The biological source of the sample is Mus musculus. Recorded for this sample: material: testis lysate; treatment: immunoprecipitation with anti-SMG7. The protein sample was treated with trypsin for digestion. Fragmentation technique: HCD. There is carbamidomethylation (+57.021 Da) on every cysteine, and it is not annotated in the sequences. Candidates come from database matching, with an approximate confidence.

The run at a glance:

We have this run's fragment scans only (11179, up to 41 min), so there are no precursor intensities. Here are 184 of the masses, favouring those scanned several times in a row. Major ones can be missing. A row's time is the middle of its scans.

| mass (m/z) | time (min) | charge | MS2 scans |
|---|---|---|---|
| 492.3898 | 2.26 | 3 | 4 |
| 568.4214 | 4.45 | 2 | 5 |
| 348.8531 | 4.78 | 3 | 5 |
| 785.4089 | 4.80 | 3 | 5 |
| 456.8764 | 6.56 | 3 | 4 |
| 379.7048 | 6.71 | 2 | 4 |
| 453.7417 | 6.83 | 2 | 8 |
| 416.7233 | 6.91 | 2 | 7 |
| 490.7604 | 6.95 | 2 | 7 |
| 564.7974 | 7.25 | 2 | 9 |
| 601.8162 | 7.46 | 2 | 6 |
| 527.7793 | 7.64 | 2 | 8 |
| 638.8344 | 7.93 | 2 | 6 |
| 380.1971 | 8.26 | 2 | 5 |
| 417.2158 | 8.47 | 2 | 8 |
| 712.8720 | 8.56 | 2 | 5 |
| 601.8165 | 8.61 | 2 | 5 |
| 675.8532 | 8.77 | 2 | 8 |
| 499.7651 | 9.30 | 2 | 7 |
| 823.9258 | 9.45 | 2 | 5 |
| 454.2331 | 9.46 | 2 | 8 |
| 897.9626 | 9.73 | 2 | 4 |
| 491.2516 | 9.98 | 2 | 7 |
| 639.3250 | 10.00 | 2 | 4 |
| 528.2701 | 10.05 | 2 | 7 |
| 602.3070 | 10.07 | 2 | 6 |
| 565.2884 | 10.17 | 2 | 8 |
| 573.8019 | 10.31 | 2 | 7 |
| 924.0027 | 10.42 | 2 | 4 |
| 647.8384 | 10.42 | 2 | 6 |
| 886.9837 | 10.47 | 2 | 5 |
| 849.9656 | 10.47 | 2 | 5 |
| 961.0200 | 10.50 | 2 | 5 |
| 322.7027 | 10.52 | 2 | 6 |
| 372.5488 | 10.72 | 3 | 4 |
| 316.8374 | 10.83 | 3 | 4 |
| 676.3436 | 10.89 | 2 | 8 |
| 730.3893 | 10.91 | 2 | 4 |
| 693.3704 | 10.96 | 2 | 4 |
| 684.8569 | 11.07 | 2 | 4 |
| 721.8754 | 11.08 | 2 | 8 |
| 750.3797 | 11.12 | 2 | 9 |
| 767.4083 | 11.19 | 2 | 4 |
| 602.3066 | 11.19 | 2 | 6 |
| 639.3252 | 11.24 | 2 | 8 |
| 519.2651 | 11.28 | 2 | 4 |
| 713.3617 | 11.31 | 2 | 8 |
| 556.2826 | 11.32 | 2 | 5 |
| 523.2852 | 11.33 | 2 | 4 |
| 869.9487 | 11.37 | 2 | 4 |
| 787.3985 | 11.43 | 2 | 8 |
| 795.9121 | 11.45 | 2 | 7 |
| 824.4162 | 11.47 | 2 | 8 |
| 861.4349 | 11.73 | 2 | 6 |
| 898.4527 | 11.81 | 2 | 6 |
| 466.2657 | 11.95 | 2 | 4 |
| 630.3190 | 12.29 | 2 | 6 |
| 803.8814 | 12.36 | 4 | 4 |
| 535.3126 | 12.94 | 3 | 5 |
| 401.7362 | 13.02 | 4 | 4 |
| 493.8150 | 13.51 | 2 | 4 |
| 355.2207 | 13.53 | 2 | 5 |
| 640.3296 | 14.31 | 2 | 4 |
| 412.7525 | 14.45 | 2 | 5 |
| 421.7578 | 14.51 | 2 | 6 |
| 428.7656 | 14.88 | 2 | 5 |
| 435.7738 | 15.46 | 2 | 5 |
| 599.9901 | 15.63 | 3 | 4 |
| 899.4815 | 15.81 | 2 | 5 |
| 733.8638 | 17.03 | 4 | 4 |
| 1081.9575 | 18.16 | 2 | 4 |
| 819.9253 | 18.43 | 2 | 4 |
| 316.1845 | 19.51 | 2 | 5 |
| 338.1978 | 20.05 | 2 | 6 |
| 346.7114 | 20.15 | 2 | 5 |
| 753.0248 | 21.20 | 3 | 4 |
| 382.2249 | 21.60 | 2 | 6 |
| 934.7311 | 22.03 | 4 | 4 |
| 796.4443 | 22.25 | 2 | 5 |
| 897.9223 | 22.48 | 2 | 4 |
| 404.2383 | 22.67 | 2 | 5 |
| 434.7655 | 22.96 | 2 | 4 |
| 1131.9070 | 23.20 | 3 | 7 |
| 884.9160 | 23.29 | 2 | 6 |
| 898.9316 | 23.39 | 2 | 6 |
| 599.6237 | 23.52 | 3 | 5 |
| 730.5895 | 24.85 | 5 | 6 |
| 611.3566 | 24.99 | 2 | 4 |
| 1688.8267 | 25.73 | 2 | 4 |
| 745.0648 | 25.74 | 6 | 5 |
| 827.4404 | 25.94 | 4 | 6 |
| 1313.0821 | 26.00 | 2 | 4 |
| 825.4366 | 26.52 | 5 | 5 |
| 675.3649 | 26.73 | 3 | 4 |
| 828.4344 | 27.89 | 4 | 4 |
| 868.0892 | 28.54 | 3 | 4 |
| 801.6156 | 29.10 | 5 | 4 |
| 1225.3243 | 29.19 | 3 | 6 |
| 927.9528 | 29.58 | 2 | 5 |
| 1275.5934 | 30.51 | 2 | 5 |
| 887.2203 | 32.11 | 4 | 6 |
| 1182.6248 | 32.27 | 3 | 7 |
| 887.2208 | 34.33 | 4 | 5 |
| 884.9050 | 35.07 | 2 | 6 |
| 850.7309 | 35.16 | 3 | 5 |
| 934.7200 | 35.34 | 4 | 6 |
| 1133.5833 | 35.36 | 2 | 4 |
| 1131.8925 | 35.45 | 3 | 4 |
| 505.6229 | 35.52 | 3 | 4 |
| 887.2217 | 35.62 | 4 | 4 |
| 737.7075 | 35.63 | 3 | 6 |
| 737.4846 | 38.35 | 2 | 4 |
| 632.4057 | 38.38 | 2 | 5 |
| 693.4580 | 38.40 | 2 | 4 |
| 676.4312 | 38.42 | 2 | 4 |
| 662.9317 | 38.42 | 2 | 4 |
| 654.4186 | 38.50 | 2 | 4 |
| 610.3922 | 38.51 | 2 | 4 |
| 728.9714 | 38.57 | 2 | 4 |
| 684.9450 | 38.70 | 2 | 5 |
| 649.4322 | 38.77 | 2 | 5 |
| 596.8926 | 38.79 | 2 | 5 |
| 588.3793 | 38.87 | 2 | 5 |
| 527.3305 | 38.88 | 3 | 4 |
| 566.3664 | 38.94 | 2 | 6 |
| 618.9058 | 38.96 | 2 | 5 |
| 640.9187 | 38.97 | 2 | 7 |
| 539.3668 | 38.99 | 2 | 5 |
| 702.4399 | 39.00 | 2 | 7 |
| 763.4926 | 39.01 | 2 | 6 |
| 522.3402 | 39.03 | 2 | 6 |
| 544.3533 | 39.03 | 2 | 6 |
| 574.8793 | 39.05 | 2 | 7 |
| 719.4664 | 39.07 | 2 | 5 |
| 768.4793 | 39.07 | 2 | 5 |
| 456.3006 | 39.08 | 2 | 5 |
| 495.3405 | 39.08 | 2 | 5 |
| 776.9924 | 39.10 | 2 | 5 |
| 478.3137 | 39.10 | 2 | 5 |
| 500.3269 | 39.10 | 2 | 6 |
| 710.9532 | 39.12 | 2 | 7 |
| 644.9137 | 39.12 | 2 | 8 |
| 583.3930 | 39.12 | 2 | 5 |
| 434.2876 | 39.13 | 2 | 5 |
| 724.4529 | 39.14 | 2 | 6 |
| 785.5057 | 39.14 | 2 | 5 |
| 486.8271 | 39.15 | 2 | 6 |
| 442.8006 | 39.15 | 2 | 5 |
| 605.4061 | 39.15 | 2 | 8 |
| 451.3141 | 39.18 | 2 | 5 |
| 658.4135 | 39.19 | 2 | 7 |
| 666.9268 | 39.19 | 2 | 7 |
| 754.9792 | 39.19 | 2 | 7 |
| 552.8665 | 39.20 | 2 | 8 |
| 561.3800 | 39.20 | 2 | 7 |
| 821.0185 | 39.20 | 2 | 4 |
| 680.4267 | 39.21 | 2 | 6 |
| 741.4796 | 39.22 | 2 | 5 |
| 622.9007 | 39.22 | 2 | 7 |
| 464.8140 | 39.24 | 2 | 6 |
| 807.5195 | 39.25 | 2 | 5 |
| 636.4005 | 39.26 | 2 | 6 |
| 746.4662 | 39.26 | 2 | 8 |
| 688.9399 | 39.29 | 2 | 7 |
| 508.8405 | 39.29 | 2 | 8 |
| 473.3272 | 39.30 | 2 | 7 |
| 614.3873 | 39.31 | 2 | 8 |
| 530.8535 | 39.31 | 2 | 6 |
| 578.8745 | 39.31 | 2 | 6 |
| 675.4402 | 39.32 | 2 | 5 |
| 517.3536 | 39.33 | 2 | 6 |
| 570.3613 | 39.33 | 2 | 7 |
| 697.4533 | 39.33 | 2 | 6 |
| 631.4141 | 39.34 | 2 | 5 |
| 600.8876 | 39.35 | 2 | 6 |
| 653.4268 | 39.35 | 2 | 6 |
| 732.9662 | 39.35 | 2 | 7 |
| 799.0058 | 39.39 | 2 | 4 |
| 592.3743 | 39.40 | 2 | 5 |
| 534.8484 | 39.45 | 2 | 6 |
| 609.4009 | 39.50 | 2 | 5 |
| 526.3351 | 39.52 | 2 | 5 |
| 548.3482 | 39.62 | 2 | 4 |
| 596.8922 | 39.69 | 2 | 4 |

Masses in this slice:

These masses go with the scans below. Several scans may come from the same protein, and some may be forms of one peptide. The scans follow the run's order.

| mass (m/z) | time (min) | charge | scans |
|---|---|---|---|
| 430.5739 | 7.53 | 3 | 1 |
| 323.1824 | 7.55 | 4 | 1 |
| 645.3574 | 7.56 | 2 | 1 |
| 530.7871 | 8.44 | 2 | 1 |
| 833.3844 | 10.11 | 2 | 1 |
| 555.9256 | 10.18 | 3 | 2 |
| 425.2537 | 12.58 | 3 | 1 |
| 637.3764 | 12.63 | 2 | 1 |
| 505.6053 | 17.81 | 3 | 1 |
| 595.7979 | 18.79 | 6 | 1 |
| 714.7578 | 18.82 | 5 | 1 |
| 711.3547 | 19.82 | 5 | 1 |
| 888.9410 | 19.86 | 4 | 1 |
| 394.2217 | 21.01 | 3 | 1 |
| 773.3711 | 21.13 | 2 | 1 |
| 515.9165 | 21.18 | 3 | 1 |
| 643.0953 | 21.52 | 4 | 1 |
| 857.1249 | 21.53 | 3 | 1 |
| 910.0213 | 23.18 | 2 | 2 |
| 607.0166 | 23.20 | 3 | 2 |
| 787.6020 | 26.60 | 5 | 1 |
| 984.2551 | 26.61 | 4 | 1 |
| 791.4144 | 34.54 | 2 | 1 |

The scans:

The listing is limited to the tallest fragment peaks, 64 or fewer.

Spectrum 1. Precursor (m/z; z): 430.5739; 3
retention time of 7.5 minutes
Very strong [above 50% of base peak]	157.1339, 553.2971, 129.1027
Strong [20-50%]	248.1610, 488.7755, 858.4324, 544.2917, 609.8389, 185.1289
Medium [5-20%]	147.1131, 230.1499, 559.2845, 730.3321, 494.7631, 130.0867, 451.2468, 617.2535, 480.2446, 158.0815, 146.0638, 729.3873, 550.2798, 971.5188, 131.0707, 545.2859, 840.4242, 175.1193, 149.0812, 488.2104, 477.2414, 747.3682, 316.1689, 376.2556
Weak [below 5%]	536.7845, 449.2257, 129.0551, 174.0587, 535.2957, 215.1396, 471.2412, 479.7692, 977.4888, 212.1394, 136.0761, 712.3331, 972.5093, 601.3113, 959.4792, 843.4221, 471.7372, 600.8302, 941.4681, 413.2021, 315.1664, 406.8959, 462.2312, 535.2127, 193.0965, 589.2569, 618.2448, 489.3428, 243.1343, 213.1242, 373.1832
Best hit: ALESRDELKTK 0.99
From: Nonsense-mediated mRNA decay factor SMG7 (Smg7, Q5RJH6)
Peak labels: 157.13 -> a2, 553.30 -> y9++, 129.10 -> y1-H2O, 248.16 -> y2, 488.78 -> y8++, 544.29 -> y9-H2O++, 609.84 -> y10++, 185.13 -> b2, 147.11 -> y1, 230.15 -> y2-H2O, 130.09 -> y1-NH3, 488.21 -> internal ESRD, 376.26 -> y3, 215.14 -> internal LE-CO, 479.77 -> y8-H2O++, 600.83 -> y10-H2O++, 406.90 -> y10+++, 489.34 -> y4, 243.13 -> internal LE, 373.18 -> internal ESR

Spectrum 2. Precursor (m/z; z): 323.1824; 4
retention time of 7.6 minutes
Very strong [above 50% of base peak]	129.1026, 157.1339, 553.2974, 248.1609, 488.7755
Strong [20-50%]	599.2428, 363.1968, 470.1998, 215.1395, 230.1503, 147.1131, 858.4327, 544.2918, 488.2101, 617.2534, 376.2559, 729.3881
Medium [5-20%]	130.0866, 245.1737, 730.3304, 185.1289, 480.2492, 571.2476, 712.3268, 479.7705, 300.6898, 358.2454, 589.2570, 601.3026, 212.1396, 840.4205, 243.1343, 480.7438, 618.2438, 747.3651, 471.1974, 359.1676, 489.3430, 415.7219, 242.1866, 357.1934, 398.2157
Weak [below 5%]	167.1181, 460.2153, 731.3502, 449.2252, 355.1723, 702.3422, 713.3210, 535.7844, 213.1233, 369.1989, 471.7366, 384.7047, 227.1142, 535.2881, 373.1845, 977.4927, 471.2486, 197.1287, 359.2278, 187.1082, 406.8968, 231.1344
The same neutral mass as scan 1, in a different charge state and at about the same time. Recurring here: scan 1's b2, y1, y2, y3, y4, y8++, y9++ and y10+++.
Best hit: ALESRDELKTK 0.99
From: Nonsense-mediated mRNA decay factor SMG7 (Smg7, Q5RJH6)
Peak labels: 129.10 -> y1-H2O, 157.13 -> a2, 553.30 -> y9++, 248.16 -> y2, 488.78 -> y8++, 215.14 -> internal LE-CO, 230.15 -> y2-H2O, 147.11 -> y1, 544.29 -> y9-H2O++, 488.21 -> internal ESRD, 376.26 -> y3, 130.09 -> y1-NH3, 245.17 -> y4++, 185.13 -> b2, 479.77 -> y8-H2O++, 300.69 -> y5-H2O++, 358.25 -> y3-H2O, 243.13 -> internal LE, 359.17 -> internal SRD, 489.34 -> y4, 242.19 -> internal LK, 167.12 -> b2-H2O, 449.23 -> b8-NH3++, 355.17 -> internal ESR-H2O, 369.20 -> y9+++, 373.18 -> internal ESR, 359.23 -> y3-NH3, 406.90 -> y10+++, 231.13 -> y2-NH3

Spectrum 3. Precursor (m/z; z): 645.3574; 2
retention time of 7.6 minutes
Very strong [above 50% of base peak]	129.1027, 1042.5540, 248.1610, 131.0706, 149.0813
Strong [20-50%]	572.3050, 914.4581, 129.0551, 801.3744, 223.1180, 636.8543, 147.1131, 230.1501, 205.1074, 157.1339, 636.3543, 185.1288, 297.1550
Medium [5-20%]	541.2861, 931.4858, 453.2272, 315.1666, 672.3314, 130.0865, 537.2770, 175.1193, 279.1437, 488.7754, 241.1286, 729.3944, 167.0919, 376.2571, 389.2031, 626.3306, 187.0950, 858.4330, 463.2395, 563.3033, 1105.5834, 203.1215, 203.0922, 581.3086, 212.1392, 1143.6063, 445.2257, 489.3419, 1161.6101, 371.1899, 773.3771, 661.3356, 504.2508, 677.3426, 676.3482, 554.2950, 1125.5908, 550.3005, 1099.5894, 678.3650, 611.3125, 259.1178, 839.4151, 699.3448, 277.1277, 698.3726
Same neutral mass as scan 2, in a different charge state and at about the same time. The peaks in common include that scan's b2, y1, y2, y3, y4 and y8++.
Best hit: ALESRDELKTK 0.99
From: Nonsense-mediated mRNA decay factor SMG7 (Smg7, Q5RJH6)
Peak labels: 129.10 -> y1-H2O, 1042.55 -> b9, 248.16 -> y2, 572.31 -> b10++, 914.46 -> b8, 801.37 -> b7, 636.85 -> prec-H2O++ 13C, 147.11 -> y1, 230.15 -> y2-H2O, 157.13 -> a2, 636.35 -> prec-H2O++, 185.13 -> b2, 672.33 -> b6, 130.09 -> y1-NH3, 488.78 -> y8++, 376.26 -> y3, 563.30 -> b10-H2O++, 1105.58 -> y9, 1143.61 -> b10, 489.34 -> y4, 773.38 -> a7, 1125.59 -> b10-H2O

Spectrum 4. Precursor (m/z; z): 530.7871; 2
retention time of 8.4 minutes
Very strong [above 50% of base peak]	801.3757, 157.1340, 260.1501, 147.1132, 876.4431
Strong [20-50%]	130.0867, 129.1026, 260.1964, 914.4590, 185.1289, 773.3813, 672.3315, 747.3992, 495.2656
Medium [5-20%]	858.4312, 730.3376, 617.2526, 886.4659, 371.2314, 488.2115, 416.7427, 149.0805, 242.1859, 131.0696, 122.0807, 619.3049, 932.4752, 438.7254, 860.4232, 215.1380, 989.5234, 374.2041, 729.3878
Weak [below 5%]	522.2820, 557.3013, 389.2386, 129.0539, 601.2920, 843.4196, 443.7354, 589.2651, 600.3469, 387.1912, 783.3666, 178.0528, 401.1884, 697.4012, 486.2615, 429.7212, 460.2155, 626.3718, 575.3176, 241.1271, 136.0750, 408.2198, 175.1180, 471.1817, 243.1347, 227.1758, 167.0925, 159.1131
Relative to scan 1, this peptide measures about 229.14 Da lighter. Shared peaks include that scan's b2 and y1. Shifted by that mass, divided by the ion's charge: scan 1's y4 to 260.20 (y2 here), y8++ to 374.20 (y6++ here), y9++ to 438.73 (y7++ here), y10++ to 495.27 (y8++ here).
Best hit: ALESRDELK 0.99
From: Nonsense-mediated mRNA decay factor SMG7 (Smg7, Q5RJH6)
Peak labels: 801.38 -> b7, 157.13 -> a2, 147.11 -> y1, 876.44 -> y7, 130.09 -> y1-NH3, 129.10 -> y1-H2O, 260.20 -> y2, 914.46 -> b8, 185.13 -> b2, 773.38 -> a7, 672.33 -> b6, 747.40 -> y6, 495.27 -> y8++, 858.43 -> y7-H2O, 886.47 -> a8, 371.23 -> y3-H2O, 488.21 -> internal ESRD, 242.19 -> y2-H2O, 438.73 -> y7++, 215.14 -> internal LE-CO, 989.52 -> y8, 374.20 -> y6++, 729.39 -> y6-H2O, 557.30 -> b5, 389.24 -> y3, 783.37 -> b7-H2O, 401.19 -> b7++, 486.26 -> y4-H2O, 429.72 -> y7-H2O++, 243.13 -> internal LE

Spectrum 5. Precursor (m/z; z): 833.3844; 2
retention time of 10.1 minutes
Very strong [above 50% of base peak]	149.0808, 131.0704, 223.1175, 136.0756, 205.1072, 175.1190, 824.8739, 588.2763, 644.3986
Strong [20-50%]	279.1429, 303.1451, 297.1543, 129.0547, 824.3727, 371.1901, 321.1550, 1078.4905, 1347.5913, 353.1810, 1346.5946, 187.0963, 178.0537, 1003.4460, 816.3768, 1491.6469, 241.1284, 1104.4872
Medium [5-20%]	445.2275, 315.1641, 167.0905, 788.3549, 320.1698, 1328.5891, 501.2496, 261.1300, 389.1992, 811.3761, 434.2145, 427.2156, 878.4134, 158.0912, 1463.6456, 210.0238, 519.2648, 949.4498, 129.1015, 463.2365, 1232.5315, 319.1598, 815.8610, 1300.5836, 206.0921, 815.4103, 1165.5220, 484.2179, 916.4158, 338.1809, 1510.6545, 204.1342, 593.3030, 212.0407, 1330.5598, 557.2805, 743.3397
Best hit: YRNQTSQAESYYR 0.99
From: Nonsense-mediated mRNA decay factor SMG7 (Smg7, Q5RJH6)
Peak labels: 136.08 -> Imm-Y, 175.12 -> y1, 824.87 -> prec-NH3++, 588.28 -> y4, 303.15 -> b2-NH3, 824.37 -> prec-H2O++, 321.16 -> y2-NH3, 1078.49 -> b9, 1347.59 -> y11 13C, 1346.59 -> y11, 1003.45 -> y8, 1491.65 -> b12, 1104.49 -> y9, 788.35 -> y6, 320.17 -> b2, 1328.59 -> b11, 501.25 -> y3, 434.21 -> b3, 878.41 -> b7, 158.09 -> y1-NH3, 1463.65 -> a12, 949.45 -> b8, 1300.58 -> a11, 1165.52 -> b10, 484.22 -> y3-NH3, 916.42 -> y7, 338.18 -> y2, 743.34 -> y12-NH3++

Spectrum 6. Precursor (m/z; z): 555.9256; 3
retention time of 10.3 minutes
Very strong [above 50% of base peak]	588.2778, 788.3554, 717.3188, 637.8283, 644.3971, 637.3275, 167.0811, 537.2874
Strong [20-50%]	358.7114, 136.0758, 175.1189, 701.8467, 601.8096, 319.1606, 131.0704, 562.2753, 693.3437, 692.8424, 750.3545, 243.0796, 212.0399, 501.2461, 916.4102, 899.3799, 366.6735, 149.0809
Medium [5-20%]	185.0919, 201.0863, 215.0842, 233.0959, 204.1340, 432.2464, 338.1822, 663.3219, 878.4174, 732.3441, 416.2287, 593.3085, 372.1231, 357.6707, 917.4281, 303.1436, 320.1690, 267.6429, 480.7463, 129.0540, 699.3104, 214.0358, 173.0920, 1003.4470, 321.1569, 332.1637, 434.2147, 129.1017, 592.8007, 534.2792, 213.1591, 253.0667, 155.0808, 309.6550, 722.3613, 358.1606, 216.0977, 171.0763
Same neutral mass as scan 5, in a different charge state and at about the same time. Shared peaks include that scan's b7, y1, y2, y3, y4, y6, y7 and y8.
Best hit: YRNQTSQAESYYR 0.99
From: Nonsense-mediated mRNA decay factor SMG7 (Smg7, Q5RJH6)
Peak labels: 588.28 -> y4, 788.36 -> y6, 717.32 -> y5, 136.08 -> Imm-Y, 175.12 -> y1, 562.28 -> b4, 750.35 -> b6, 501.25 -> y3, 916.41 -> y7, 899.38 -> y7-NH3, 366.67 -> b6-H2O++, 338.18 -> y2, 663.32 -> b5, 878.42 -> b7, 732.34 -> b6-H2O, 303.14 -> b2-NH3, 320.17 -> b2, 699.31 -> y5-H2O, 1003.45 -> y8, 321.16 -> y2-NH3, 332.16 -> b5++, 434.21 -> b3, 534.28 -> a4, 722.36 -> a6

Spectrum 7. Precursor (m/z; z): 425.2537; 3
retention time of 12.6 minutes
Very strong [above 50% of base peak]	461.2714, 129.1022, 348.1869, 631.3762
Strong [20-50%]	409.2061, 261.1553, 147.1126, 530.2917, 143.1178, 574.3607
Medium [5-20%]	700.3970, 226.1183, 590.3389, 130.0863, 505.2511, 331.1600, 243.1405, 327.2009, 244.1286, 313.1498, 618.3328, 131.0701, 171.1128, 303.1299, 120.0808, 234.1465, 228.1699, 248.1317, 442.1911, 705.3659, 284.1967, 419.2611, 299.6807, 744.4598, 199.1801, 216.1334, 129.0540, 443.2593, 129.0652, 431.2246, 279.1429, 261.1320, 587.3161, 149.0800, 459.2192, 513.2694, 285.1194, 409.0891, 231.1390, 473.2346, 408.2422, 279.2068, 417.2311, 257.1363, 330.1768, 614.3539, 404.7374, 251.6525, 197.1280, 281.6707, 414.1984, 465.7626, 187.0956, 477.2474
Best hit: VKSSQLGIISNK 0.99
From: Nonsense-mediated mRNA decay factor SMG7 (Smg7, Q5RJH6)
Peak labels: 461.27 -> y4, 129.10 -> y1-H2O, 348.19 -> y3, 631.38 -> y6, 261.16 -> y2, 147.11 -> y1, 530.29 -> b5, 143.12 -> internal LG-CO, 574.36 -> y5, 700.40 -> b7, 130.09 -> y1-NH3, 331.16 -> y3-NH3, 244.13 -> y2-NH3, 171.11 -> internal LG, 303.13 -> internal SSQ, 228.17 -> b2, 284.20 -> internal LGI, 744.46 -> y7, 216.13 -> internal KS, 443.26 -> y4-H2O, 431.22 -> internal KSSQ, 513.27 -> b5-NH3, 285.12 -> internal SSQ-H2O, 231.14 -> y4++, 257.14 -> b5-NH3++, 330.18 -> y3-H2O, 614.35 -> y6-NH3

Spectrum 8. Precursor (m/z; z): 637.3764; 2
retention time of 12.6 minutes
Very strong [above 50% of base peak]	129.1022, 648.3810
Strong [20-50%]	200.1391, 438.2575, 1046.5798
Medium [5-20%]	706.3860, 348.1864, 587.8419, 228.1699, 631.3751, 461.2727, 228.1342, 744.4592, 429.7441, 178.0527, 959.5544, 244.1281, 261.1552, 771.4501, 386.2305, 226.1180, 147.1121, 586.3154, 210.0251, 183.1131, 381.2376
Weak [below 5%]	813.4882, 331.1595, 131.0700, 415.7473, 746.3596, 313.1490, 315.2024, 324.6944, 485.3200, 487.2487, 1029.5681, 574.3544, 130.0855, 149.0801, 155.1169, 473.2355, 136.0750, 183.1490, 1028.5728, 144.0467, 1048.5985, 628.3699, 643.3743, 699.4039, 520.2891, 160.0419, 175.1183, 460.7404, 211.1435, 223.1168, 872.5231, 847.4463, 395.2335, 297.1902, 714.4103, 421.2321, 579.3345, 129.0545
Same neutral mass as scan 7, in a different charge state and at about the same time. Recurring here: that scan's b2, y1, y2, y3, y4, y5, y6 and y7.
Best hit: VKSSQLGIISNK 0.99
From: Nonsense-mediated mRNA decay factor SMG7 (Smg7, Q5RJH6)
Peak labels: 129.10 -> y1-H2O, 1046.58 -> y10, 348.19 -> y3, 587.84 -> y11++, 228.17 -> b2, 631.38 -> y6, 461.27 -> y4, 744.46 -> y7, 959.55 -> y9, 244.13 -> y2-NH3, 261.16 -> y2, 147.11 -> y1, 813.49 -> b8, 331.16 -> y3-NH3, 315.20 -> b3, 1029.57 -> y10-H2O 13C, 574.35 -> y5, 130.09 -> y1-NH3, 1028.57 -> y10-H2O, 628.37 -> prec-H2O++, 643.37 -> b6, 211.14 -> b2-NH3, 872.52 -> y8, 297.19 -> b3-H2O, 579.33 -> y11-NH3++

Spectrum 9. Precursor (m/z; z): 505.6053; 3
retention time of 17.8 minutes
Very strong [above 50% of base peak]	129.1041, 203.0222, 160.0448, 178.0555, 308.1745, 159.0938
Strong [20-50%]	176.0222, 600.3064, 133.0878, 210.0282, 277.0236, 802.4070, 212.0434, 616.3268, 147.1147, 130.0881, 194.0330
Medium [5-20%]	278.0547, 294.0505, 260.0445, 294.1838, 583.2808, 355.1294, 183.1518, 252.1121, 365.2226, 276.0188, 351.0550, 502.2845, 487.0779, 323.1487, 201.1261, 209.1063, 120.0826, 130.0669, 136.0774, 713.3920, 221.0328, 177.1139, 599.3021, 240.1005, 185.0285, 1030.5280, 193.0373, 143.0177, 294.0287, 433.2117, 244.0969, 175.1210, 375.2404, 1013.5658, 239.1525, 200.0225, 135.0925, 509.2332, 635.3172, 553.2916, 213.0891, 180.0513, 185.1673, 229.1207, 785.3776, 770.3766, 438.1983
Best hit: KVEQDLWNHAFK 0.90
From: Nonsense-mediated mRNA decay factor SMG7 (Smg7, Q5RJH6)
Peak labels: 129.10 -> y1-H2O, 159.09 -> Imm-W, 600.31 -> b5, 802.41 -> y6, 616.33 -> y5, 147.11 -> y1, 130.09 -> y1-NH3, 294.18 -> y2, 583.28 -> b5-NH3, 365.22 -> y3, 502.28 -> y4, 323.15 -> internal NHA, 120.08 -> Imm-F, 713.39 -> b6, 599.30 -> y5-NH3, 1030.53 -> y8, 509.23 -> internal WNHA, 635.32 -> y10-H2O++, 785.38 -> y6-NH3

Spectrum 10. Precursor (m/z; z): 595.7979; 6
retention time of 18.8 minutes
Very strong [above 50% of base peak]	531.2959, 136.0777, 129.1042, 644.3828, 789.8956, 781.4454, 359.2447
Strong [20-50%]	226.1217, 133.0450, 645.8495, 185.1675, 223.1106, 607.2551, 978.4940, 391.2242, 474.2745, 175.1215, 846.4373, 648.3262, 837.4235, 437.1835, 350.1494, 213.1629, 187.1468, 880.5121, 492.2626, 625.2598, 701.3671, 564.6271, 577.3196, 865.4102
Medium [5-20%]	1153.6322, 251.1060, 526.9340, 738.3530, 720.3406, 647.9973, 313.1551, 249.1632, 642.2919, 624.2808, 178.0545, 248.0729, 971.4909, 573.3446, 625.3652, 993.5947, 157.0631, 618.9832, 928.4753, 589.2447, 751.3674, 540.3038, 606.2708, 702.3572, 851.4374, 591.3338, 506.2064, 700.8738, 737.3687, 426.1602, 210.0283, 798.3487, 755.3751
Best hit: QTHSSTIVKPQSSSCSYICQHCLVHLGDIAR 0.90
From: Nonsense-mediated mRNA decay factor SMG7 (Smg7, Q5RJH6)
Peak labels: 531.30 -> y5, 136.08 -> Imm-Y, 644.38 -> y6, 789.90 -> y13++, 781.45 -> y7, 359.24 -> y3, 226.12 -> internal PQ, 133.05 -> Imm-C(cam), 645.85 -> y11++, 185.17 -> internal IV-CO, 223.11 -> internal SY-CO, 391.22 -> y7++, 474.27 -> y4, 175.12 -> y1, 846.44 -> y14++, 648.33 -> y16+++ 13C, 837.42 -> b8-NH3, 437.18 -> b4-NH3, 350.15 -> b3-NH3, 213.16 -> internal IV, 880.51 -> y8, 625.26 -> b6-NH3, 701.37 -> y12-NH3++, 564.63 -> y14+++, 577.32 -> y10++, 1153.63 -> y10, 251.11 -> internal SY, 526.93 -> y13+++, 738.35 -> b7-NH3, 648.00 -> y16+++, 313.16 -> internal PQS, 642.29 -> b6, 624.28 -> b6-H2O, 248.07 -> internal SC, 971.49 -> y16++, 993.59 -> y9, 618.98 -> y15+++, 540.30 -> b10++, 700.87 -> y12-H2O++, 737.37 -> b7-H2O, 426.16 -> internal CQH, 755.38 -> b7

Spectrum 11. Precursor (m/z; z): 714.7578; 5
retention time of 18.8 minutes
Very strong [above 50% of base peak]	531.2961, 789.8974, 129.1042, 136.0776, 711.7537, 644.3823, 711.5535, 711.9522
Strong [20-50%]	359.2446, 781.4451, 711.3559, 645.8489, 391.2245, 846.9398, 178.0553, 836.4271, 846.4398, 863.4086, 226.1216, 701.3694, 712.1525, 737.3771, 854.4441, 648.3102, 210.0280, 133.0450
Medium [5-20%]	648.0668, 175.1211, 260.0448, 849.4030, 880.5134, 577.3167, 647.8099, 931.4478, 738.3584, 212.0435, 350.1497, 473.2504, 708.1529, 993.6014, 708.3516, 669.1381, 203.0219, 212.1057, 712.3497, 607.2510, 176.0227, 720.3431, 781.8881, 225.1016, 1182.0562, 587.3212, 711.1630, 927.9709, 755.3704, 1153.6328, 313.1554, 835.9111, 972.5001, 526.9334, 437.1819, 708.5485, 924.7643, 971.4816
The same neutral mass as scan 10, at another charge and at about the same time. Shared peaks include that scan's y9, y10, y10++, y11++, y13++, y13+++, y14++ and y16++.
Best hit: QTHSSTIVKPQSSSCSYICQHCLVHLGDIAR 0.90
From: Nonsense-mediated mRNA decay factor SMG7 (Smg7, Q5RJH6)
Peak labels: 531.30 -> y5, 789.90 -> y13++, 136.08 -> Imm-Y, 711.75 -> prec-NH3^5 13C2, 644.38 -> y6, 711.55 -> prec-NH3^5 13C, 711.95 -> prec-NH3^5 13C3, 359.24 -> y3, 781.45 -> y7, 711.36 -> prec-NH3^5, 645.85 -> y11++, 391.22 -> y7++, 846.94 -> y14++ 13C, 846.44 -> y14++, 863.41 -> y22+++, 226.12 -> internal PQ, 701.37 -> y12-NH3++, 854.44 -> b8, 133.05 -> Imm-C(cam), 175.12 -> y1, 849.40 -> b16-H2O++, 880.51 -> y8, 577.32 -> y10++, 738.36 -> b7-NH3, 350.15 -> b3-NH3, 993.60 -> y9, 212.11 -> b2-H2O, 225.10 -> internal HS, 1182.06 -> y20++, 927.97 -> y15++, 755.37 -> b7, 1153.63 -> y10, 313.16 -> internal PQS, 526.93 -> y13+++, 437.18 -> b4-NH3, 971.48 -> y16++

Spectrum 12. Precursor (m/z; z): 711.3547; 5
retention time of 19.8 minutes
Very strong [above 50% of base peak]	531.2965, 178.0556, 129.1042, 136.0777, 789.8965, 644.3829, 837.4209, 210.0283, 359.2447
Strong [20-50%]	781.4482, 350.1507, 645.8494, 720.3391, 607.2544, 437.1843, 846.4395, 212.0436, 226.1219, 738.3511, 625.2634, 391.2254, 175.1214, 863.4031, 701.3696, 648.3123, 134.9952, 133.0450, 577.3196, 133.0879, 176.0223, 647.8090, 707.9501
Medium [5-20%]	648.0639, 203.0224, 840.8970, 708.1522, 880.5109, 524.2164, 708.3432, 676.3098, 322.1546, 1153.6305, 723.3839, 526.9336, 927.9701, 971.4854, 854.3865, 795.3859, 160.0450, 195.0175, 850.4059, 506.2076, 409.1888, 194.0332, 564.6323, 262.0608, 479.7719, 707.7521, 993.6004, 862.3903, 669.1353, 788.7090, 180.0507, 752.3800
Against scan 10, the neutral mass is about 17.01 Da lighter. The peaks in common include that scan's y10, y10++, y11++, y13++, y13+++, y14++, y14+++ and y16++. Moved by the same mass: scan 10's b7 to 738.35.
Best hit: (pyro)-QTHSSTIVKPQSSSCSYICQHCLVHLGDIAR 0.90
From: Nonsense-mediated mRNA decay factor SMG7 (Smg7, Q5RJH6)
Peak labels: 531.30 -> y5, 136.08 -> Imm-Y, 789.90 -> y13++, 644.38 -> y6, 837.42 -> b8, 359.24 -> y3, 781.45 -> y7, 350.15 -> b3, 645.85 -> y11++, 720.34 -> b7-H2O, 607.25 -> b6-H2O, 437.18 -> b4, 846.44 -> y14++, 226.12 -> internal PQ, 738.35 -> b7, 625.26 -> b6, 391.23 -> y7++, 175.12 -> y1, 863.40 -> y22+++, 701.37 -> y12-NH3++, 133.05 -> Imm-C(cam), 577.32 -> y10++, 707.95 -> prec-NH3^5, 840.90 -> b16-H2O++, 708.15 -> prec-NH3^5 13C, 880.51 -> y8, 524.22 -> b5, 322.15 -> a3, 1153.63 -> y10, 526.93 -> y13+++, 927.97 -> y15++, 971.49 -> y16++, 506.21 -> b5-H2O, 409.19 -> a4, 564.63 -> y14+++, 707.75 -> prec-H2O^5, 993.60 -> y9

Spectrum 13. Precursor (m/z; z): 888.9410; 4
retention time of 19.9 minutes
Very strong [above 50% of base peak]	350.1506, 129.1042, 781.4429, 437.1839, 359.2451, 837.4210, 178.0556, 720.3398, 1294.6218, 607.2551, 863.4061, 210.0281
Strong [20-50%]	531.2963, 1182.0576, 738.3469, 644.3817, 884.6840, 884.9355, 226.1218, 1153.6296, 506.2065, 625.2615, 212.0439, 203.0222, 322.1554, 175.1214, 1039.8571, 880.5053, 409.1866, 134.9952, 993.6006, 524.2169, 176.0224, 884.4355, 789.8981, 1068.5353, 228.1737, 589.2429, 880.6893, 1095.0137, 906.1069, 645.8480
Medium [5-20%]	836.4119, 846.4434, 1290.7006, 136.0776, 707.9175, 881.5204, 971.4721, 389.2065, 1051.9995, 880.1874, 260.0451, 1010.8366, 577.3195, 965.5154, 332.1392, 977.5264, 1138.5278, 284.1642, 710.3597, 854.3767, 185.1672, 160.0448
The same neutral mass as scan 12, at another charge and at about the same time. The peaks in common include scan 12's y8, y9, y10, y10++, y11++, y13++, y14++ and y22+++.
Best hit: (pyro)-QTHSSTIVKPQSSSCSYICQHCLVHLGDIAR 0.90
From: Nonsense-mediated mRNA decay factor SMG7 (Smg7, Q5RJH6)
Peak labels: 350.15 -> b3, 781.44 -> y7, 437.18 -> b4, 359.25 -> y3, 837.42 -> b8, 720.34 -> b7-H2O, 1294.62 -> y22++, 607.26 -> b6-H2O, 863.41 -> y22+++, 531.30 -> y5, 1182.06 -> y20++, 738.35 -> b7, 644.38 -> y6, 884.68 -> prec-NH3++++, 884.94 -> prec-NH3++++ 13C, 226.12 -> internal PQ, 1153.63 -> y10, 506.21 -> b5-H2O, 625.26 -> b6, 322.16 -> a3, 175.12 -> y1, 880.51 -> y8, 409.19 -> a4, 993.60 -> y9, 524.22 -> b5, 884.44 -> prec-H2O++++, 789.90 -> y13++, 1068.54 -> y28+++, 228.17 -> internal VK, 1095.01 -> y18++, 906.11 -> y23+++, 645.85 -> y11++, 846.44 -> y14++, 1290.70 -> y11, 136.08 -> Imm-Y, 389.21 -> internal SSTI, 577.32 -> y10++, 965.52 -> b9, 332.14 -> b3-H2O, 1138.53 -> y19++, 710.36 -> a7

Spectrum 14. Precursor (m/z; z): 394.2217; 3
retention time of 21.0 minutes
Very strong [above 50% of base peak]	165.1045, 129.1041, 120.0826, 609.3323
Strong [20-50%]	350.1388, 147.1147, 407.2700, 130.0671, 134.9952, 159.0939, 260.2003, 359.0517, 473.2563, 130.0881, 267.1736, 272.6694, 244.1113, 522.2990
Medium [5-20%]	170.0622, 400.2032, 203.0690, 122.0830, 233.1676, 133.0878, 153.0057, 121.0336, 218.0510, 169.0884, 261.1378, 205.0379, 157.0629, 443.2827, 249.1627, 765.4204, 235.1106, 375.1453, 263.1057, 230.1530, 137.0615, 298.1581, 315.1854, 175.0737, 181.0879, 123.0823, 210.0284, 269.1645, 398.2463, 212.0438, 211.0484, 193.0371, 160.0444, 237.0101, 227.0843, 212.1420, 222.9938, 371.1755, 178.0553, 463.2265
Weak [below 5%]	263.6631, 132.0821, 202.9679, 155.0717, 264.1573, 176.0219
Best hit: TKWGVSDFIK 0.90
From: Nonsense-mediated mRNA decay factor SMG7 (Smg7, Q5RJH6)
Peak labels: 129.10 -> y1-H2O, 120.08 -> Imm-F, 609.33 -> y5, 350.14 -> internal SDF, 147.11 -> y1, 407.27 -> y3, 159.09 -> Imm-W, 260.20 -> y2, 473.26 -> b4, 130.09 -> y1-NH3, 522.30 -> y4, 765.42 -> y7, 230.15 -> b2, 212.14 -> b2-H2O, 463.23 -> internal SDFI

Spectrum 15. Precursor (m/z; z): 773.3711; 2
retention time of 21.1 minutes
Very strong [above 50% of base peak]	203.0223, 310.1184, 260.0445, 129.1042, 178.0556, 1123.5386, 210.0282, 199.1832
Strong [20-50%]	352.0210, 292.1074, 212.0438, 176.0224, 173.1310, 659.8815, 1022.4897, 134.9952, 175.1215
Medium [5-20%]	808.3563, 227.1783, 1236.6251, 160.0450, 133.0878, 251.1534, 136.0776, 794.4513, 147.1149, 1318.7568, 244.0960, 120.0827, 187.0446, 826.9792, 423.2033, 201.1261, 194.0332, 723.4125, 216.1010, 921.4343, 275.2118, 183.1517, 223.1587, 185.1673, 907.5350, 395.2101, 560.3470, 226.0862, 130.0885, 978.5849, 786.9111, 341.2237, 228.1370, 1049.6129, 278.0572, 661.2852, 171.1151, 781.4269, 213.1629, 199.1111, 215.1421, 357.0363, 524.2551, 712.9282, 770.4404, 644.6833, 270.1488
Best hit: GDHLTTIFYYCR 0.90
From: Nonsense-mediated mRNA decay factor SMG7 (Smg7, Q5RJH6)
Peak labels: 310.12 -> b3, 1123.54 -> y8, 292.11 -> b3-H2O, 1022.49 -> y7, 175.12 -> y1, 808.36 -> y5, 1236.63 -> y9, 136.08 -> Imm-Y, 120.08 -> Imm-F, 423.20 -> b4, 921.43 -> y6, 395.21 -> a4, 661.29 -> y4, 524.26 -> b5

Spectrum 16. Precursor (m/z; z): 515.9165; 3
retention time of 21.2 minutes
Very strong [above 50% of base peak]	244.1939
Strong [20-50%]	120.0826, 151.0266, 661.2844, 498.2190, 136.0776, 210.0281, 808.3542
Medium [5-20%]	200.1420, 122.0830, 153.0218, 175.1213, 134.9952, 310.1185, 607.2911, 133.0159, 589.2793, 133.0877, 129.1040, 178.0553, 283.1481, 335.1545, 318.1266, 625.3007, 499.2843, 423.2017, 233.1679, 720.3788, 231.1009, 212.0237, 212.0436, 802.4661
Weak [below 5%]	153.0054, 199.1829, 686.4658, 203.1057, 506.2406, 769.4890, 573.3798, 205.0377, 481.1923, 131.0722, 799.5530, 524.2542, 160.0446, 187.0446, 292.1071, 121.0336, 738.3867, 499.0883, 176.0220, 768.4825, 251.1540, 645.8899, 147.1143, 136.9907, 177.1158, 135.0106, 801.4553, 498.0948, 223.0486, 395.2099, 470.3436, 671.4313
The same neutral mass as scan 15, at another charge and at about the same time. Shared peaks include scan 15's b3, b4, b5, y1, y4 and y5.
Best hit: GDHLTTIFYYCR 0.90
From: Nonsense-mediated mRNA decay factor SMG7 (Smg7, Q5RJH6)
Peak labels: 120.08 -> Imm-F, 661.28 -> y4, 498.22 -> y3, 136.08 -> Imm-Y, 808.35 -> y5, 175.12 -> y1, 310.12 -> b3, 607.29 -> b6-H2O, 335.15 -> y2, 318.13 -> y2-NH3, 625.30 -> b6, 423.20 -> b4, 720.38 -> b7-H2O, 506.24 -> b5-H2O, 481.19 -> y3-NH3, 524.25 -> b5, 292.11 -> b3-H2O, 738.39 -> b7, 395.21 -> a4

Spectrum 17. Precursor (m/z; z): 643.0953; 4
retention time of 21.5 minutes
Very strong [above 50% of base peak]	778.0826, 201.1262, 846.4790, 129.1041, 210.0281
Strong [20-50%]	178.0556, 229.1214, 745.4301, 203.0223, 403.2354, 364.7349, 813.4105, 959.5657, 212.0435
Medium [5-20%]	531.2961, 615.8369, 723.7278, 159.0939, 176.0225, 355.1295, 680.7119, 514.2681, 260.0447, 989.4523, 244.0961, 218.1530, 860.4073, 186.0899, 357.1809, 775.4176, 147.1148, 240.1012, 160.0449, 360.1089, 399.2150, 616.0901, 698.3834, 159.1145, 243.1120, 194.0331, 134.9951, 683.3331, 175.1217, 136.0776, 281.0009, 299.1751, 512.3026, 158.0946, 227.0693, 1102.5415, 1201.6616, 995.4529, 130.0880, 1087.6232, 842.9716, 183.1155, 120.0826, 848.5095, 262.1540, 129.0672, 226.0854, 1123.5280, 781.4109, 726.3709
Best hit: VEQDLWNHAFKNQITTLQGQAK 0.90
From: Nonsense-mediated mRNA decay factor SMG7 (Smg7, Q5RJH6)
Peak labels: 201.13 -> a2, 846.48 -> y8, 129.10 -> y1-H2O, 229.12 -> b2, 745.43 -> y7, 403.24 -> y4, 959.57 -> y9, 531.30 -> y5, 159.09 -> Imm-W, 514.27 -> y5-NH3, 218.15 -> y2, 357.18 -> b3, 147.11 -> y1, 299.18 -> internal LQG, 1201.66 -> y11, 130.09 -> y1-NH3, 1087.62 -> y10, 842.97 -> y15++, 120.08 -> Imm-F

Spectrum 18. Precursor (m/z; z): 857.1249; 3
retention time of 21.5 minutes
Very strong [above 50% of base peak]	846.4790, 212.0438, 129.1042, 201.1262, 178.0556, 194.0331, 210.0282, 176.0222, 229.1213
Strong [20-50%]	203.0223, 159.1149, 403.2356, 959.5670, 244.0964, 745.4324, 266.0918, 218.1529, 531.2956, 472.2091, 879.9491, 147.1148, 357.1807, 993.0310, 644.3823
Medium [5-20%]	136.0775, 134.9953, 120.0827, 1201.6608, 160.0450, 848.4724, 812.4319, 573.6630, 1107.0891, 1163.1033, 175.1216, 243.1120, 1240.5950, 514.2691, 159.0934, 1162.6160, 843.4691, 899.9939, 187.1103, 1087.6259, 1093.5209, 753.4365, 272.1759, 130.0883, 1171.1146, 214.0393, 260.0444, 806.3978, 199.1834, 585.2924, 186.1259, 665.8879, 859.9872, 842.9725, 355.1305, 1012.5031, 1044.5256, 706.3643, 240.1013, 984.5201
Same neutral mass as scan 17, at another charge and at about the same time. Recurring here: scan 17's y4, y5, y7, y8, y9, y10, y11 and y15++.
Best hit: VEQDLWNHAFKNQITTLQGQAK 0.90
From: Nonsense-mediated mRNA decay factor SMG7 (Smg7, Q5RJH6)
Peak labels: 846.48 -> y8, 129.10 -> y1-H2O, 201.13 -> a2, 229.12 -> b2, 403.24 -> y4, 959.57 -> y9, 244.10 -> internal QD, 745.43 -> y7, 218.15 -> y2, 531.30 -> y5, 472.21 -> b4, 147.11 -> y1, 357.18 -> b3, 993.03 -> y17++, 644.38 -> y6, 120.08 -> Imm-F, 1201.66 -> y11, 1107.09 -> y19++, 243.11 -> internal NQ, 1240.60 -> b10, 514.27 -> y5-NH3, 159.09 -> Imm-W, 1162.62 -> y20-NH3++, 843.47 -> y15++ 13C, 899.99 -> y16++, 1087.63 -> y10, 1093.52 -> b9, 130.09 -> y1-NH3, 1171.11 -> y20++, 585.29 -> b5, 842.97 -> y15++, 984.52 -> y17-NH3++

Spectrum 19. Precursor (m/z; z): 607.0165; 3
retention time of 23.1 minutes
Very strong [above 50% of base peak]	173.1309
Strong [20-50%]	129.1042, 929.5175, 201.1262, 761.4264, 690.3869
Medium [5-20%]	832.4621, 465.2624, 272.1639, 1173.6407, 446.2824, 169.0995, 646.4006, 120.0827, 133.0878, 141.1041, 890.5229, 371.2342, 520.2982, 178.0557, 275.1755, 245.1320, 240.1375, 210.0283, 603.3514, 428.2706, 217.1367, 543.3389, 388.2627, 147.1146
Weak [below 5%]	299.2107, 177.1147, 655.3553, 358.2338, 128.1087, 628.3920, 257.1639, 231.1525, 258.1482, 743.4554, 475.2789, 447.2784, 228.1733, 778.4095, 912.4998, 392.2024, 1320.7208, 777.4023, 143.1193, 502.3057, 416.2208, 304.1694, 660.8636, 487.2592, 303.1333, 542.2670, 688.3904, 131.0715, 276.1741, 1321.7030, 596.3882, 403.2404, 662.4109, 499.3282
Best hit: SIAVKFPFPAASTNLQK 0.90
From: Nonsense-mediated mRNA decay factor SMG7 (Smg7, Q5RJH6)
Peak labels: 173.13 -> a2, 129.10 -> y1-H2O, 929.52 -> y9, 201.13 -> b2, 761.43 -> y7, 690.39 -> y6, 832.46 -> y8, 465.26 -> y9++, 272.16 -> b3, 1173.64 -> y11, 446.28 -> internal AVKF, 169.10 -> internal PA, 646.40 -> b6, 120.08 -> Imm-F, 141.10 -> internal PA-CO, 890.52 -> b8, 371.23 -> b4, 520.30 -> internal KFPF, 275.18 -> y2, 245.13 -> internal FP, 240.14 -> internal PAA, 603.35 -> y5, 217.14 -> internal FP-CO, 388.26 -> y3, 147.11 -> y1, 299.21 -> internal AVK, 628.39 -> b6-H2O, 257.16 -> y2-H2O, 258.15 -> y2-NH3, 743.46 -> b7, 228.17 -> internal VK, 392.20 -> internal FPF, 1320.72 -> y12, 502.31 -> y4, 416.22 -> internal STNL, 660.86 -> y12++, 303.13 -> internal STN, 542.27 -> internal PAASTN, 276.17 -> internal KF, 499.33 -> b5

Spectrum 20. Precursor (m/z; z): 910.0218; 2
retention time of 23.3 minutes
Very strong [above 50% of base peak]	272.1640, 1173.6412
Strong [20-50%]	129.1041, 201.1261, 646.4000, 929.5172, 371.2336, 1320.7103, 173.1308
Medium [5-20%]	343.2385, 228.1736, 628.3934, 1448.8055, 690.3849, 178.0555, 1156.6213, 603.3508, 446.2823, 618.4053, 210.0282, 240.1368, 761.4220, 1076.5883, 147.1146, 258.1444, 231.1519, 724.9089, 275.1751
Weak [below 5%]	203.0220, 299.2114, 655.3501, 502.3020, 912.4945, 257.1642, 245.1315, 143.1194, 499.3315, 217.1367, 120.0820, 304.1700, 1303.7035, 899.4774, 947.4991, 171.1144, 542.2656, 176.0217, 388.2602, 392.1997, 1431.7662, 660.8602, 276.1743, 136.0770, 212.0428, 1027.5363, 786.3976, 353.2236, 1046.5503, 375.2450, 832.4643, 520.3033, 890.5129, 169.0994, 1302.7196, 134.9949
The same neutral mass as scan 19, at another charge and at about the same time. Shared peaks include scan 19's y5, y6, y7, y8, y9, y11, y12 and y12++.
Best hit: SIAVKFPFPAASTNLQK 0.90
From: Nonsense-mediated mRNA decay factor SMG7 (Smg7, Q5RJH6)
Peak labels: 272.16 -> b3, 1173.64 -> y11, 129.10 -> y1-H2O, 201.13 -> b2, 646.40 -> b6, 929.52 -> y9, 371.23 -> b4, 1320.71 -> y12, 173.13 -> a2, 343.24 -> a4, 228.17 -> internal VK, 628.39 -> b6-H2O, 1448.81 -> y13, 690.38 -> y6, 1156.62 -> y11-NH3, 603.35 -> y5, 446.28 -> internal AVKF, 618.41 -> a6, 240.14 -> internal PAA, 761.42 -> y7, 1076.59 -> y10, 147.11 -> y1, 724.91 -> y13++, 275.18 -> y2, 299.21 -> internal AVK, 502.30 -> y4, 912.49 -> y9-NH3, 257.16 -> y2-H2O, 245.13 -> internal FP, 143.12 -> internal AV-CO, 499.33 -> b5, 217.14 -> internal FP-CO, 120.08 -> Imm-F, 171.11 -> internal AV, 542.27 -> internal PAASTN, 388.26 -> y3, 392.20 -> internal FPF, 660.86 -> y12++, 276.17 -> internal KF, 353.22 -> b4-H2O, 375.25 -> internal VKF, 832.46 -> y8, 169.10 -> internal PA

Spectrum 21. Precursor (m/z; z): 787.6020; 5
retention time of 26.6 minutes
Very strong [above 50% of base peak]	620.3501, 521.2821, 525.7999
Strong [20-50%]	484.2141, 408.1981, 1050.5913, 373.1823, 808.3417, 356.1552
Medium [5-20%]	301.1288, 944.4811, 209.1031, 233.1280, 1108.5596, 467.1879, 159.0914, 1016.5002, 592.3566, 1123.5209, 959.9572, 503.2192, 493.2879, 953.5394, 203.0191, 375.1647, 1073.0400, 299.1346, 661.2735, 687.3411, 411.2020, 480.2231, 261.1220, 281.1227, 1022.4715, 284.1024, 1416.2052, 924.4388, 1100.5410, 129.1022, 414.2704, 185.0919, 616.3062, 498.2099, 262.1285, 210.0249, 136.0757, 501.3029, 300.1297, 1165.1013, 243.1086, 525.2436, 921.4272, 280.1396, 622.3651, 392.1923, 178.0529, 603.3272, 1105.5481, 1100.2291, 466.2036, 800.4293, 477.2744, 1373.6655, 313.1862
Relative to scan 16, the neutral mass is about 2388.25 Da heavier. Shared peaks include scan 16's y3, y4 and y5.
Best hit: HAAQLVPSNGQPYNQLAILASSKGDHLTTIFYYCR 0.99
From: Nonsense-mediated mRNA decay factor SMG7 (Smg7, Q5RJH6)
Peak labels: 620.35 -> b6, 521.28 -> b5, 484.21 -> internal PSNGQ, 408.20 -> b4, 808.34 -> y5, 356.16 -> internal PSNG, 944.48 -> y24+++, 209.10 -> b2, 233.13 -> internal PY-CO, 1108.56 -> y19++, 1016.50 -> y17++, 592.36 -> a6, 1123.52 -> y8, 959.96 -> y16++, 493.29 -> a5, 375.16 -> internal PYN, 1073.04 -> y18++, 299.13 -> internal PSN, 661.27 -> y4, 687.34 -> y10++, 261.12 -> internal PY, 281.12 -> internal PSN-H2O, 1022.47 -> y7, 1416.21 -> y24++, 924.44 -> y15++, 185.09 -> internal PS, 616.31 -> internal PYNQL, 498.21 -> y3, 262.13 -> b3-H2O, 136.08 -> Imm-Y, 300.13 -> internal NGQ, 1165.10 -> y20++, 243.11 -> internal NQ, 921.43 -> y6, 280.14 -> b3, 603.33 -> b6-NH3, 1105.55 -> y29+++, 1373.67 -> y10, 313.19 -> internal AQL

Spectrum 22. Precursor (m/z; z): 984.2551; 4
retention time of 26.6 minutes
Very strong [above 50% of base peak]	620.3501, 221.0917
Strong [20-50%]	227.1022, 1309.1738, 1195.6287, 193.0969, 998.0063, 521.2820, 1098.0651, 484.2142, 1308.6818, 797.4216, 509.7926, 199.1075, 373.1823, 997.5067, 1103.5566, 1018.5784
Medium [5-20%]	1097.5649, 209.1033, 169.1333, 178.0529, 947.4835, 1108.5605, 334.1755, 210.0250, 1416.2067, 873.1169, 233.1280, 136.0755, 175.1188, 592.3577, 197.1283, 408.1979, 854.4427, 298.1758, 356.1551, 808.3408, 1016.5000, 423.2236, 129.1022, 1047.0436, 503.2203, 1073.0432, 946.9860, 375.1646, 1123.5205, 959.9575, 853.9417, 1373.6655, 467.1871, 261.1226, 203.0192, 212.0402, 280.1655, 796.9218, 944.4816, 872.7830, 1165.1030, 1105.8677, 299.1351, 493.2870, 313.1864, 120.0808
The same neutral mass as scan 21, in a different charge state and at about the same time. The peaks in common include that scan's y10, y16++, y17++, y18++, y19++, y20++, y24++ and y24+++.
Best hit: HAAQLVPSNGQPYNQLAILASSKGDHLTTIFYYCR 0.90
From: Nonsense-mediated mRNA decay factor SMG7 (Smg7, Q5RJH6)
Peak labels: 620.35 -> b6, 521.28 -> b5, 484.21 -> internal PSNGQ, 1103.56 -> b11, 209.10 -> b2, 1108.56 -> y19++, 1416.21 -> y24++, 136.08 -> Imm-Y, 175.12 -> y1, 592.36 -> a6, 408.20 -> b4, 854.44 -> b25+++, 356.16 -> internal PSNG, 808.34 -> y5, 1016.50 -> y17++, 503.22 -> internal QPYN, 1073.04 -> y18++, 375.16 -> internal PYN, 1123.52 -> y8, 959.96 -> y16++, 1373.67 -> y10, 944.48 -> y24+++, 1165.10 -> y20++, 299.14 -> internal PSN, 493.29 -> a5, 313.19 -> internal AQL, 120.08 -> Imm-F

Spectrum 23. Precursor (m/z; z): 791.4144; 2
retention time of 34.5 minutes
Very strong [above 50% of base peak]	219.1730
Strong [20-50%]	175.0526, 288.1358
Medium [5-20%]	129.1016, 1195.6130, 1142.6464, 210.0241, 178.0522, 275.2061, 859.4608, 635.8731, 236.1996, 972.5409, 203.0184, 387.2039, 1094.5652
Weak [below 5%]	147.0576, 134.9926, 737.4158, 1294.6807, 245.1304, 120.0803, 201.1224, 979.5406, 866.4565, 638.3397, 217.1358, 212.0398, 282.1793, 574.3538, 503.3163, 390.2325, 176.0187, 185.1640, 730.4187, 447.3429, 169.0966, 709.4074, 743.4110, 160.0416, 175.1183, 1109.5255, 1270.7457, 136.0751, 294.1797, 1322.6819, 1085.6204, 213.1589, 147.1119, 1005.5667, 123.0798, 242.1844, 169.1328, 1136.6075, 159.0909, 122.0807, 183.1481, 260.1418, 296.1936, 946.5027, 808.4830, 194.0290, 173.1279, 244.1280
Best hit: (carb)-MLVTDLEYALDKK 0.85 or anything else 0.15
From: Nonsense-mediated mRNA decay factor SMG7 (Smg7, Q5RJH6)
Peak labels: 175.05 -> b1, 288.14 -> b2, 129.10 -> y1-H2O, 1195.61 -> y10, 275.21 -> y2, 387.20 -> b3, 1094.57 -> y9, 147.06 -> a1, 737.42 -> y6, 1294.68 -> y11, 979.54 -> y8, 866.46 -> y7, 574.35 -> y5, 503.32 -> y4, 390.23 -> y3, 136.08 -> Imm-Y, 147.11 -> y1, 260.14 -> a2

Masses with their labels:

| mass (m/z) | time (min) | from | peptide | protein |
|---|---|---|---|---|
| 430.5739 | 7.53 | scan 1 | ALESRDELKTK | Smg7 |
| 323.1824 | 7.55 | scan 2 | ALESRDELKTK | Smg7 |
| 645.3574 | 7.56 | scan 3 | ALESRDELKTK | Smg7 |
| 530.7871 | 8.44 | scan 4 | ALESRDELK | Smg7 |
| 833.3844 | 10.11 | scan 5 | YRNQTSQAESYYR | Smg7 |
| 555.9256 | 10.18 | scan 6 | YRNQTSQAESYYR | Smg7 |
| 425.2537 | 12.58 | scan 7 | VKSSQLGIISNK | Smg7 |
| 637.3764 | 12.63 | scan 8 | VKSSQLGIISNK | Smg7 |
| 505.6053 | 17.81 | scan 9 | KVEQDLWNHAFK | Smg7 |
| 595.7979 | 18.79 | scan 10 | QTHSSTIVKPQSSSCSYICQHCLVHLGDIAR | Smg7 |
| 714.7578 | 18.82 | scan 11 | QTHSSTIVKPQSSSCSYICQHCLVHLGDIAR | Smg7 |
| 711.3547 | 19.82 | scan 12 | (pyro)-QTHSSTIVKPQSSSCSYICQHCLVHLGDIAR | Smg7 |
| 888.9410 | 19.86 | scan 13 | (pyro)-QTHSSTIVKPQSSSCSYICQHCLVHLGDIAR | Smg7 |
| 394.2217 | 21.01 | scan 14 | TKWGVSDFIK | Smg7 |
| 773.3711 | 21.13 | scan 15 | GDHLTTIFYYCR | Smg7 |
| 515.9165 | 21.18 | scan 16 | GDHLTTIFYYCR | Smg7 |
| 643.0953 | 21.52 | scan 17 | VEQDLWNHAFKNQITTLQGQAK | Smg7 |
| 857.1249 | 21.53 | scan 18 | VEQDLWNHAFKNQITTLQGQAK | Smg7 |
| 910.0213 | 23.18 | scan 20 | SIAVKFPFPAASTNLQK | Smg7 |
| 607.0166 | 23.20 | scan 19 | SIAVKFPFPAASTNLQK | Smg7 |
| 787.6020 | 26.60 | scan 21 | HAAQLVPSNGQPYNQLAILASSKGDHLTTIFYYCR | Smg7 |
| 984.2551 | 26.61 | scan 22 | HAAQLVPSNGQPYNQLAILASSKGDHLTTIFYYCR | Smg7 |
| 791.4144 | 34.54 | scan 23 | (carb)-MLVTDLEYALDKK | Smg7 |

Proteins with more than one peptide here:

- Scans 1, 2, 3, 4, 5, 6, 7, 8, 9, 10, 11, 12, 13, 14, 15, 16, 17, 18, 19, 20, 21, 22 and 23: 12 peptides of Nonsense-mediated mRNA decay factor SMG7 (Smg7, Q5RJH6). These scans cover residues 43-77, 121-228 and 233-251 of its 1138 residues.